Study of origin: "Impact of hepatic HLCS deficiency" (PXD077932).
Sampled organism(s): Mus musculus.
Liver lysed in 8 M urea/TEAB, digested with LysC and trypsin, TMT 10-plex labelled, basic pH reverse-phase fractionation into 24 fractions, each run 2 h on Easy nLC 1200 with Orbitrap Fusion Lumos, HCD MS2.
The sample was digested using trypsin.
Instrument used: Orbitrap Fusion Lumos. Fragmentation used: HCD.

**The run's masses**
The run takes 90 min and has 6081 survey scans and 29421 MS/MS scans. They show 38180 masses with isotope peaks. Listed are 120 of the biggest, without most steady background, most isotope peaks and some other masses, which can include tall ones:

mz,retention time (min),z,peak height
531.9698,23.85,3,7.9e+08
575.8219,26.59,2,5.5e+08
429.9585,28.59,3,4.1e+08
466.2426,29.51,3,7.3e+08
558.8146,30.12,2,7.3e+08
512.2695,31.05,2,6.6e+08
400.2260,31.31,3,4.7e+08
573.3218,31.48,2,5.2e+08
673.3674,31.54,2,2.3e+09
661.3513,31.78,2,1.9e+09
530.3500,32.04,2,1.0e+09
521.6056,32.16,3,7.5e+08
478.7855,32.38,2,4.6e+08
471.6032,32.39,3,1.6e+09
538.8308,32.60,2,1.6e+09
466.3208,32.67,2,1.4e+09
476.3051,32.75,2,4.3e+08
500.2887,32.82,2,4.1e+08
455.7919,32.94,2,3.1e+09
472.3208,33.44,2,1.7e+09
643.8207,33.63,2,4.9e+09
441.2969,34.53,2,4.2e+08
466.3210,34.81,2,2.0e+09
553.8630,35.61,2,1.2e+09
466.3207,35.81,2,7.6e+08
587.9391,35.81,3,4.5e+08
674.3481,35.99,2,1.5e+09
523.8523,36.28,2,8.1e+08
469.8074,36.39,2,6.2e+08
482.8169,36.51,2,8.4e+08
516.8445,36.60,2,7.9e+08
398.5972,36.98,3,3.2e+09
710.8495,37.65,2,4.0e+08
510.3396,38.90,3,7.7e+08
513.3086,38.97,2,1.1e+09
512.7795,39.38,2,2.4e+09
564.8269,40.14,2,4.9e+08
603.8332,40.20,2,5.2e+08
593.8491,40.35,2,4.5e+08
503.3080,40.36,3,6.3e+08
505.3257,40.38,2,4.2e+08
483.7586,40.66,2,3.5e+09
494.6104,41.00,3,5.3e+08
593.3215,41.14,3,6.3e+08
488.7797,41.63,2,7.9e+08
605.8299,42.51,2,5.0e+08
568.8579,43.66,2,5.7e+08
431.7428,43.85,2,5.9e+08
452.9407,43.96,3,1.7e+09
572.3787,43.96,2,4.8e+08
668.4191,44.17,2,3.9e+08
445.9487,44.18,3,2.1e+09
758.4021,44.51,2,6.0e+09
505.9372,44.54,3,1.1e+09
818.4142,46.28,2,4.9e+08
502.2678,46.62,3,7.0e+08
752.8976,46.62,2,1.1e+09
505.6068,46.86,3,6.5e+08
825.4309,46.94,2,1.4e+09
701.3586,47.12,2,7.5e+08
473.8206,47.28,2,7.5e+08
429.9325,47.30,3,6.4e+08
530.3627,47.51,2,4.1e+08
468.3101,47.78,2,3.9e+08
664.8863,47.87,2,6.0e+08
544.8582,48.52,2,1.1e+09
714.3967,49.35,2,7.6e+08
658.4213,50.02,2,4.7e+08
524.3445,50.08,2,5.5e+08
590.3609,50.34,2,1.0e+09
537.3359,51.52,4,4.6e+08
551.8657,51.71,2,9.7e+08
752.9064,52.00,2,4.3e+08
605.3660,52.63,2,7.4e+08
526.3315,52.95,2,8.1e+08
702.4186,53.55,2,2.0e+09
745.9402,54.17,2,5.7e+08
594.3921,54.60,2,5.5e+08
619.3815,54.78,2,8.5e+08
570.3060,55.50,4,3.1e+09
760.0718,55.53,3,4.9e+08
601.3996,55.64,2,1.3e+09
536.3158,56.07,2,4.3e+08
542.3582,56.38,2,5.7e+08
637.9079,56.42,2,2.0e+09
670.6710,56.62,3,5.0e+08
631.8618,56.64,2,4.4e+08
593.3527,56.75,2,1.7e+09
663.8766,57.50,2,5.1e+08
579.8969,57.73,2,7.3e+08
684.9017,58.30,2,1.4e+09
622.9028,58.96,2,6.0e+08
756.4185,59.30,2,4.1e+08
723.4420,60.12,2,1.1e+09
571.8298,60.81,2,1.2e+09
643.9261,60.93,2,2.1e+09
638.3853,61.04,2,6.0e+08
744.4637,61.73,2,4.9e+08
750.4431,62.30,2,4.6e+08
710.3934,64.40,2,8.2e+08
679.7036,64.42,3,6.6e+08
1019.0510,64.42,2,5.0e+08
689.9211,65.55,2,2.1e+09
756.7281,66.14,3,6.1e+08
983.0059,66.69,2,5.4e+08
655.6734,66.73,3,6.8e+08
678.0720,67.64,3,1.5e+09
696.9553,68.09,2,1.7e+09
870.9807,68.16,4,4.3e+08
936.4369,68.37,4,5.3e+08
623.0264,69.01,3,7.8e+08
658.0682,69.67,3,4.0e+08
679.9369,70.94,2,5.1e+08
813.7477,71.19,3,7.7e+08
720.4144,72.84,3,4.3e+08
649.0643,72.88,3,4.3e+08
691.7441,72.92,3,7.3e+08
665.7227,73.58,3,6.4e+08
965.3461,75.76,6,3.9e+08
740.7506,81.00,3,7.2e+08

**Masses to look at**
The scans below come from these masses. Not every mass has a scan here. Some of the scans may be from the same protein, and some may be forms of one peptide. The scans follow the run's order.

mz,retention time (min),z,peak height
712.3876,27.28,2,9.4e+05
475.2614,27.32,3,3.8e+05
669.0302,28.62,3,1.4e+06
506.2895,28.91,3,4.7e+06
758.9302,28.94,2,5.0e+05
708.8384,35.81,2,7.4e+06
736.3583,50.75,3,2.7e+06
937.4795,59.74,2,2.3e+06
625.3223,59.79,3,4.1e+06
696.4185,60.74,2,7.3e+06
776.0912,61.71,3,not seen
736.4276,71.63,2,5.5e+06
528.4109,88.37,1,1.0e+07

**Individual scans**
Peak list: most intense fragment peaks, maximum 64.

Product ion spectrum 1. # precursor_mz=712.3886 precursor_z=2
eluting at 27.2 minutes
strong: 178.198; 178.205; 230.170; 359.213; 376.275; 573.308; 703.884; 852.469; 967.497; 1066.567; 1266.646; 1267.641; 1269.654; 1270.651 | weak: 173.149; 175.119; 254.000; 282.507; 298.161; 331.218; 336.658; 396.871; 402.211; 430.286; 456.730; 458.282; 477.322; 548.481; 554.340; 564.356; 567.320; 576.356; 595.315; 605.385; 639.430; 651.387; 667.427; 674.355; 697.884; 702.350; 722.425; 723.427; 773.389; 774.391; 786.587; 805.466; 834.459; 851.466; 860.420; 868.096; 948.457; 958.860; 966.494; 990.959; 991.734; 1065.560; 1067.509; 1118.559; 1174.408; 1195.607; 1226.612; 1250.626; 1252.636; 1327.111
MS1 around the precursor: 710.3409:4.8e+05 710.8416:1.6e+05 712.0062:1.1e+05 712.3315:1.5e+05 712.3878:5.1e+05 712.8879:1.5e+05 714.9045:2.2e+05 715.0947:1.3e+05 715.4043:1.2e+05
Top hit: [+229.1629]-EVDEASSTK[+229.1629]
How sure: 99%
Runners-up: none close
From: Protein PRRC2C (Prrc2c, Q3TLH4)
Peaks accounted for: cleaved tag (230.170), a1 (331.218), b1 (359.213), y1 (376.275), a2 (430.286), b2 (458.282), y2 (477.322), y3 (564.356), b3 (573.308), y4 (651.387), a4 (674.355), b4 (702.350), y5 (722.425), b5 (773.389), y6 (851.466), b6 (860.420), y7 (966.494), y8 (1065.560)

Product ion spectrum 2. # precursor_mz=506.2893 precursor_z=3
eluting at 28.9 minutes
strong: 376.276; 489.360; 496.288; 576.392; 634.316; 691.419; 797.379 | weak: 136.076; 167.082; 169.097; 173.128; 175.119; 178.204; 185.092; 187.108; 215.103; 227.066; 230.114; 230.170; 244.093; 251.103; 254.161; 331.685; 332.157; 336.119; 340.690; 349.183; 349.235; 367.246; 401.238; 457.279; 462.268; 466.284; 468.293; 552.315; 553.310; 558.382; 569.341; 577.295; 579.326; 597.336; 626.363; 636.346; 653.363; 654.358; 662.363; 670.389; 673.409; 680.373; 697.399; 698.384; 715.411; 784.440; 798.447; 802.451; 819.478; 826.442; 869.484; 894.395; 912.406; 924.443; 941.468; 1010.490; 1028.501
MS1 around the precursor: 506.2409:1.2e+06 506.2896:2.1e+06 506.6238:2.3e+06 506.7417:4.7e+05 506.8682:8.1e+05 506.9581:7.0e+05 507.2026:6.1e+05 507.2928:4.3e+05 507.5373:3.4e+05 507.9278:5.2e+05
Top hit: RPLETTQDSLK[+229.1629]
How sure: 99%
Runners-up: none close
From: HCLS1-binding protein 3 (Hs1bp3, Q3TC93)
Peaks accounted for: b3-H2O^2 (175.119), internal TQ (230.114), cleaved tag (230.170), internal QD (244.093), b2 (254.161), b6-H2O^2 (340.690), b3-H2O (349.235), b3 (367.246), y1 (376.276), y5-H2O^2 (401.238), a4 (468.293), y2 (489.360), b4 (496.288), y3-H2O (558.382), a5 (569.341), y3 (576.392), b5-H2O (579.326), b5 (597.336), a6 (670.389), y4-H2O (673.409), b6-H2O (680.373), y4 (691.419), b6 (698.384), a7 (798.447), y5-NH3 (802.451), y5 (819.478), b7 (826.442), b8-NH3 (924.443), b8 (941.468), b9-H2O (1010.490), b9 (1028.501)

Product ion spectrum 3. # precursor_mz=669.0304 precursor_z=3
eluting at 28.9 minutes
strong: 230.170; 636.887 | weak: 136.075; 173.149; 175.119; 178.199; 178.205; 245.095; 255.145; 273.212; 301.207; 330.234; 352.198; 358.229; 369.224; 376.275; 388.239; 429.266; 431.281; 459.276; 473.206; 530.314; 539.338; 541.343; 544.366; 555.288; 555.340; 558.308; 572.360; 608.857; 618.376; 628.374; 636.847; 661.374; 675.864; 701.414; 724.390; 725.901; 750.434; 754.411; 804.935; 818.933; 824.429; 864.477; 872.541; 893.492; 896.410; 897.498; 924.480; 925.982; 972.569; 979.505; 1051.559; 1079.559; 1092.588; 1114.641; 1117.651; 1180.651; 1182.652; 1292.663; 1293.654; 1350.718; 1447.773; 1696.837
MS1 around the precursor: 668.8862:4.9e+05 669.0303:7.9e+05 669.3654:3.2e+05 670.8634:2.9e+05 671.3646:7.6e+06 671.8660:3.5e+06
Top hit: [+229.1629]-QAEPPK[+229.1629]PEDGEPPR
How sure: 99%
Runners-up: none close
From: Protein PRRC2C (Prrc2c, Q3TLH4)
Peaks accounted for: y1 (175.119), cleaved tag (230.170), y2-NH3 (255.145), a1 (330.234), y3-NH3 (352.198), b1 (358.229), y3 (369.224), b2 (429.266), a3 (530.314), y5 (555.288), b6^2 (555.340), b3 (558.308), y10^2 (675.864), y11^2 (724.390), b9^2 (725.901), b10^2 (754.411), b11^2 (818.933), y13^2 (824.429), internal PPK[+229.1629]PED (893.492), y8 (896.410), y10 (1350.718), y11 (1447.773)

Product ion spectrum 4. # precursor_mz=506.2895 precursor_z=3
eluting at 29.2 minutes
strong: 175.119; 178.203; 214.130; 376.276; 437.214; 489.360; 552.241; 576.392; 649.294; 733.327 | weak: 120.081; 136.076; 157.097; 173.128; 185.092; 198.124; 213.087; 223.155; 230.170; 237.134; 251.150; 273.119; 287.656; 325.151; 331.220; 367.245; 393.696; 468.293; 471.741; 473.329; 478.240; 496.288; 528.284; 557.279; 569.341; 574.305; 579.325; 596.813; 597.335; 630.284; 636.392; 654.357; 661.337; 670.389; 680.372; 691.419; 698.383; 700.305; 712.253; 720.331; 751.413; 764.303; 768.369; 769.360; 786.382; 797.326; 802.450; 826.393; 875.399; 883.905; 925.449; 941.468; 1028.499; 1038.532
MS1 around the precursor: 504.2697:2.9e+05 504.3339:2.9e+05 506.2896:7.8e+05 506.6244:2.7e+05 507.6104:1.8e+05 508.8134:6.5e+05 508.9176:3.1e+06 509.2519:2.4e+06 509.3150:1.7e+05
Same precursor as scan 2 and at about the same time. Shared peaks include that scan's b5, b6, b8, b9, y1, y2, y3 and y4.
Top hit: RPLETTQDSLK[+229.1629]
How sure: 99%
Runners-up: none close
From: HCLS1-binding protein 3 (Hs1bp3, Q3TC93)
Peaks accounted for: b3-H2O^2 (175.119), cleaved tag (230.170), b2-NH3 (237.134), b3 (367.245), y1 (376.276), a4 (468.293), y2 (489.360), b4 (496.288), a5 (569.341), y3 (576.392), b5-H2O (579.325), b5 (597.335), a6 (670.389), b6-H2O (680.372), y4 (691.419), b6 (698.383), y5-NH3 (802.450), b8 (941.468), b9 (1028.499)

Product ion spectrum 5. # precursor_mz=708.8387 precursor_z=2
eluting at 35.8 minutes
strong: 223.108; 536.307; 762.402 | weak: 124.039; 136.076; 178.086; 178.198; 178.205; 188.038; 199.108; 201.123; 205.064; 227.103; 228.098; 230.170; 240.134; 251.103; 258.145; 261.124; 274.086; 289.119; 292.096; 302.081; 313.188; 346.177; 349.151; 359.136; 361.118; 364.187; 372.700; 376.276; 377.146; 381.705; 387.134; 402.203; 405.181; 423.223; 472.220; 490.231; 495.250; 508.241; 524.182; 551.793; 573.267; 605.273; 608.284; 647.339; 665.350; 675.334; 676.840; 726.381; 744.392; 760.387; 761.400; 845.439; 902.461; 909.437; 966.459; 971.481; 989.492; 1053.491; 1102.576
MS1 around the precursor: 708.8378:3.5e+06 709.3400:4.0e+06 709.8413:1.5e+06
Top hit: SYLSGM[+15.9949]PEC[+57.0215]K[+229.1629]
How sure: 99%
Runners-up: none close
From: AP-2 complex subunit mu (Ap2m1, P84091)
Peaks accounted for: immonium Y (136.076), internal PE-CO (199.108), internal LS (201.123), internal GM[+15.9949] (205.064), a2 (223.108), internal PE (227.103), cleaved tag (230.170), internal LSG-H2O (240.134), b2 (251.103), internal LSG (258.145), internal SGM[+15.9949]-H2O (274.086), internal SGM[+15.9949] (292.096), b3-H2O (346.177), b3 (364.187), y1 (376.276), internal PEC[+57.0215] (387.134), internal LSGM[+15.9949] (405.181), b5-H2O (490.231), b5 (508.241), y2 (536.307), y3-H2O (647.339), y3 (665.350), parent-CH4SO^2 (676.840), y4-H2O (744.392), y4 (762.402), y5-CH4SO (845.439), y6-CH4SO (902.461), y5 (909.437), y6 (966.459), y7-CH4SO (989.492), y7 (1053.491), y8-CH4SO (1102.576)

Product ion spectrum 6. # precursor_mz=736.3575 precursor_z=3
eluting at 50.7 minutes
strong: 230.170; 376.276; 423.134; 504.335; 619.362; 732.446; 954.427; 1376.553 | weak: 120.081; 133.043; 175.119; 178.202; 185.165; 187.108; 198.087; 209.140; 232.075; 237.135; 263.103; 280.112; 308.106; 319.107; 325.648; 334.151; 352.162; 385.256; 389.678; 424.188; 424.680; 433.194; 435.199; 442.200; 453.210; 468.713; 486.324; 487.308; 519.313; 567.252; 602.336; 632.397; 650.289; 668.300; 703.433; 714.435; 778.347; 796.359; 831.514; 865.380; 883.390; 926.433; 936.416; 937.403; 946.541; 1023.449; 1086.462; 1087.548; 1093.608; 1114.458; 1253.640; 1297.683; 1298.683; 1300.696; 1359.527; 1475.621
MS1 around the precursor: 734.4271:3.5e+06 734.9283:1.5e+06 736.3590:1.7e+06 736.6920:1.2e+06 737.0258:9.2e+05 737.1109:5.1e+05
Top hit: HVDTNTQSAC[+57.0215]FDVIDQK[+229.1629]
How sure: 99%
Runners-up: none close
From: Protein PRRC2C (Prrc2c, Q3TLH4)
Peaks accounted for: immonium F (120.081), immonium C(cam) (133.043), a2 (209.140), cleaved tag (230.170), internal AC[+57.0215] (232.075), b2 (237.135), internal FD (263.103), internal C[+57.0215]F-CO (280.112), internal C[+57.0215]F (308.106), internal SAC[+57.0215] (319.107), b6-H2O^2 (325.648), b3-H2O (334.151), b3 (352.162), y1 (376.276), b7-H2O^2 (389.678), internal C[+57.0215]FD (423.134), b8-H2O^2 (433.194), b4-H2O (435.199), b8^2 (442.200), b4 (453.210), b9-H2O^2 (468.713), y2-H2O (486.324), y2-NH3 (487.308), y2 (504.335), b5 (567.252), y3-NH3 (602.336), y3 (619.362), b6-H2O (650.289), b6 (668.300), y4-H2O (714.435), y4 (732.446), b7-H2O (778.347), b7 (796.359), y5 (831.514), b8-H2O (865.380), b8 (883.390), a9 (926.433), b9-H2O (936.416), b9-NH3 (937.403), y6 (946.541), b9 (954.427), a10 (1086.462), y7 (1093.608), b10 (1114.458), y8 (1253.640), b12-NH3 (1359.527), b12 (1376.553), b13 (1475.621)

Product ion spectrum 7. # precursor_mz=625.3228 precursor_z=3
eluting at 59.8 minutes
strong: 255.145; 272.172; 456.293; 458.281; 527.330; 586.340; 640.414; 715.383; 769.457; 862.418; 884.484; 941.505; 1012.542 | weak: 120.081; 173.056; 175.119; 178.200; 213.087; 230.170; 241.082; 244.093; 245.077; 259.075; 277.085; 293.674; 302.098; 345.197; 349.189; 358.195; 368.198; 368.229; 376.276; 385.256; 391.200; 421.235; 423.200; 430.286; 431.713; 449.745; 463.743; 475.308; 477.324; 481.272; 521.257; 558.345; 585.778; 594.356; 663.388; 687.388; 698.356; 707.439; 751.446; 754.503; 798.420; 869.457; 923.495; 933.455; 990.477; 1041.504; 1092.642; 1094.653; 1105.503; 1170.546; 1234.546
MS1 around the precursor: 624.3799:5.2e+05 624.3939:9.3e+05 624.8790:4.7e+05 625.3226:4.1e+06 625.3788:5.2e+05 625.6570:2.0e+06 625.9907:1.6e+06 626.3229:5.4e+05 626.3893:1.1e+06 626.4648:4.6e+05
Top hit: [+229.1629]-DLQEM[+15.9949]AGDEIAALPR
How sure: 99%
Runners-up: none close
From: Small ribosomal subunit protein uS14m (Mrps14, Q9CR88)
Peaks accounted for: internal GD (173.056), y1 (175.119), cleaved tag (230.170), internal AGD (244.093), internal DE (245.077), y2-NH3 (255.145), internal EM[+15.9949]-H2O (259.075), y2 (272.172), internal EM[+15.9949] (277.085), internal GDE (302.098), b1 (345.197), y3-NH3 (368.229), y3 (385.256), a2 (430.286), y4 (456.293), b2 (458.281), y5 (527.330), a3 (558.345), b3 (586.340), y6 (640.414), a4 (687.388), b4-NH3 (698.356), b4 (715.383), y7-H2O (751.446), y7 (769.457), b5-CH4SO (798.420), b5 (862.418), b6-CH4SO (869.457), y8 (884.484), y9-H2O (923.495), b6 (933.455), y9 (941.505), b7 (990.477), y10 (1012.542), b8-CH4SO (1041.504), b8 (1105.503), b9-CH4SO (1170.546), b9 (1234.546)

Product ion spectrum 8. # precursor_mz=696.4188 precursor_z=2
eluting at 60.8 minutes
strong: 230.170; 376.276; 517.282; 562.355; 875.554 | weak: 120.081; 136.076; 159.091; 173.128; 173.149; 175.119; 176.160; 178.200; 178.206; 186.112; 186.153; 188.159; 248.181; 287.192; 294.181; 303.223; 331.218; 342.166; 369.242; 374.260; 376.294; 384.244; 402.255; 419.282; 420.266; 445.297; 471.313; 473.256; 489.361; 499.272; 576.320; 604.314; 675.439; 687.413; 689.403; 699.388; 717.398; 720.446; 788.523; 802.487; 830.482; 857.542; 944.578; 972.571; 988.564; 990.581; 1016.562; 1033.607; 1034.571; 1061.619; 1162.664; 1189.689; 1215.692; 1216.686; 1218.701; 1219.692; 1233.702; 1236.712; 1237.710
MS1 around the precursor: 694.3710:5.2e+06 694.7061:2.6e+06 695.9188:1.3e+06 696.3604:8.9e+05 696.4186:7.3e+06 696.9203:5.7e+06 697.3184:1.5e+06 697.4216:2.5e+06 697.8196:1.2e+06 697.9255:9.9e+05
Top hit: [+229.1629]-ESASLLWK[+229.1629]
How sure: 99%
Runners-up: none close
From: Protein transport protein Sec16A (Sec16a, E9QAT4)
Peaks accounted for: immonium W (159.091), cleaved tag (230.170), a1 (331.218), y1 (376.276), b3-H2O (499.272), b3 (517.282), y2 (562.355), a4 (576.320), b4 (604.314), y3 (675.439), parent-H2O^2 (687.413), a5 (689.403), b5-H2O (699.388), b5 (717.398), y4 (788.523), a6 (802.487), b6 (830.482), y5-H2O (857.542), y5 (875.554), a7 (988.564), b7 (1016.562)

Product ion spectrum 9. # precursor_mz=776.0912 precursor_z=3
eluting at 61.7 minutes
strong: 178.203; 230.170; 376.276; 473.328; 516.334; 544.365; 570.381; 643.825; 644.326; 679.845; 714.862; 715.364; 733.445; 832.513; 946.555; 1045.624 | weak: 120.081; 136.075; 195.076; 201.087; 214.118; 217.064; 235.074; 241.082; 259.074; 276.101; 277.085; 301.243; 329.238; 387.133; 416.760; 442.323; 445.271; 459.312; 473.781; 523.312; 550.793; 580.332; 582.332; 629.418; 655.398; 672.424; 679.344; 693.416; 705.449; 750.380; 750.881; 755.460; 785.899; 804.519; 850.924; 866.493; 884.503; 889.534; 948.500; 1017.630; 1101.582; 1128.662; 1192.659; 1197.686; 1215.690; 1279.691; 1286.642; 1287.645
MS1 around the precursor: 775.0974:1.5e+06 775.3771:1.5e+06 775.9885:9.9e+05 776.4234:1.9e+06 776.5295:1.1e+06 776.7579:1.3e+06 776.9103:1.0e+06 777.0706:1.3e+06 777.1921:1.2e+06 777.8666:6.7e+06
Top hit: [+229.1629]-VLQYVGGVM[+15.9949]SVEM[+15.9949]QAPK[+229.1629]
How sure: 99%
Runners-up: none close
From: FGGY carbohydrate kinase domain-containing protein (Fggy, A2AJL3)
Peaks accounted for: immonium Y (136.075), internal VGG (214.118), internal M[+15.9949]S-H2O (217.064), cleaved tag (230.170), internal M[+15.9949]S (235.074), internal EM[+15.9949]-H2O (259.074), internal M[+15.9949]Q (276.101), internal EM[+15.9949] (277.085), a1 (301.243), b1 (329.238), y1 (376.276), b2 (442.323), y2 (473.328), y3 (544.365), b3 (570.381), y4-NH3 (655.398), y4 (672.424), a4 (705.449), b4 (733.445), y5-CH4SO (755.460), a5 (804.519), b5 (832.513), y6-CH4SO (884.503), b6 (889.534), b7 (946.555), y6 (948.500), a8 (1017.630), b8 (1045.624), b9-CH4SO (1128.662), b9 (1192.659), b10-CH4SO (1215.690), b10 (1279.691)

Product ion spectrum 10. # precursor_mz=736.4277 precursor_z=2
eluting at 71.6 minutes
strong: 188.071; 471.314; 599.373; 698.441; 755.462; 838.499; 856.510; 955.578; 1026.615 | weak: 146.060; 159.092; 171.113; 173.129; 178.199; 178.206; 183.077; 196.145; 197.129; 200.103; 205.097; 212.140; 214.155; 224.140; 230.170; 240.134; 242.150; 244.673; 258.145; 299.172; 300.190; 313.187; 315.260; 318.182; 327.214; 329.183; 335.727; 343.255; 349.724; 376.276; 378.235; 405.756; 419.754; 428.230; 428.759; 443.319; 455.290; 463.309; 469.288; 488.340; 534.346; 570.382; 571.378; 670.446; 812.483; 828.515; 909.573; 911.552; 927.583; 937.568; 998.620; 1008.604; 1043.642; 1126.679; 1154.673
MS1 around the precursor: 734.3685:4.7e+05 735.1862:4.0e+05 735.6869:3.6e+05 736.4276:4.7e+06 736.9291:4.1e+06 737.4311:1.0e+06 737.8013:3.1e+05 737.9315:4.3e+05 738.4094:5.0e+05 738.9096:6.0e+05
Top hit: [+229.1629]-LQQVGTVAQLW
How sure: 99%
Runners-up: none close
From: Mitochondrial amidoxime-reducing component 1 (Mtarc1, Q9CW42)
Peaks accounted for: immonium W (159.092), internal VA (171.113), internal AQ (200.103), y1 (205.097), internal QL-CO (214.155), cleaved tag (230.170), internal VGT-H2O (240.134), internal QL (242.150), internal VGT (258.145), internal VAQ (299.172), internal AQL (313.187), a1 (315.260), y2 (318.182), internal GTVA (329.183), b1 (343.255), y3-H2O (428.230), a2 (443.319), b2 (471.314), a3 (571.378), b3 (599.373), a4 (670.446), b4 (698.441), b5 (755.462), a6 (828.515), b6-H2O (838.499), b6 (856.510), a7 (927.583), b7-H2O (937.568), b7 (955.578), a8 (998.620), b8-H2O (1008.604), b8 (1026.615), a9 (1126.679), b9 (1154.673)

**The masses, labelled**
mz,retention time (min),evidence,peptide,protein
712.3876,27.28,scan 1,[+229.1629]-EVDEASSTK[+229.1629],Prrc2c
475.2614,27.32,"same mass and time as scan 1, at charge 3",[+229.1629]-EVDEASSTK[+229.1629],Prrc2c
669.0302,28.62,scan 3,[+229.1629]-QAEPPK[+229.1629]PEDGEPPR,Prrc2c
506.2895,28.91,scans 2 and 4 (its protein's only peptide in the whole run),RPLETTQDSLK[+229.1629],Hs1bp3 (rests on one peptide)
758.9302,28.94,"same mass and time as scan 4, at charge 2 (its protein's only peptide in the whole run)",RPLETTQDSLK[+229.1629],Hs1bp3 (rests on one peptide)
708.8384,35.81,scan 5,SYLSGM[+15.9949]PEC[+57.0215]K[+229.1629],Ap2m1
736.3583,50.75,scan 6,HVDTNTQSAC[+57.0215]FDVIDQK[+229.1629],Prrc2c
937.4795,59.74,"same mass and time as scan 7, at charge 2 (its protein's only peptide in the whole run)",[+229.1629]-DLQEM[+15.9949]AGDEIAALPR,Mrps14 (rests on one peptide)
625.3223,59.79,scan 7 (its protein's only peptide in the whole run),[+229.1629]-DLQEM[+15.9949]AGDEIAALPR,Mrps14 (rests on one peptide)
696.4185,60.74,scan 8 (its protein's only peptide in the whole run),[+229.1629]-ESASLLWK[+229.1629],Sec16a (rests on one peptide)
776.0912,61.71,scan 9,[+229.1629]-VLQYVGGVM[+15.9949]SVEM[+15.9949]QAPK[+229.1629],Fggy
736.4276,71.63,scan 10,[+229.1629]-LQQVGTVAQLW,Mtarc1
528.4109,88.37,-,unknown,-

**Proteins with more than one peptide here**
- Scans 1, 3 and 6: 3 peptides of Protein PRRC2C (Prrc2c, Q3TLH4). These scans cover residues 367-375, 861-877 and 1352-1365 of its 2846 residues.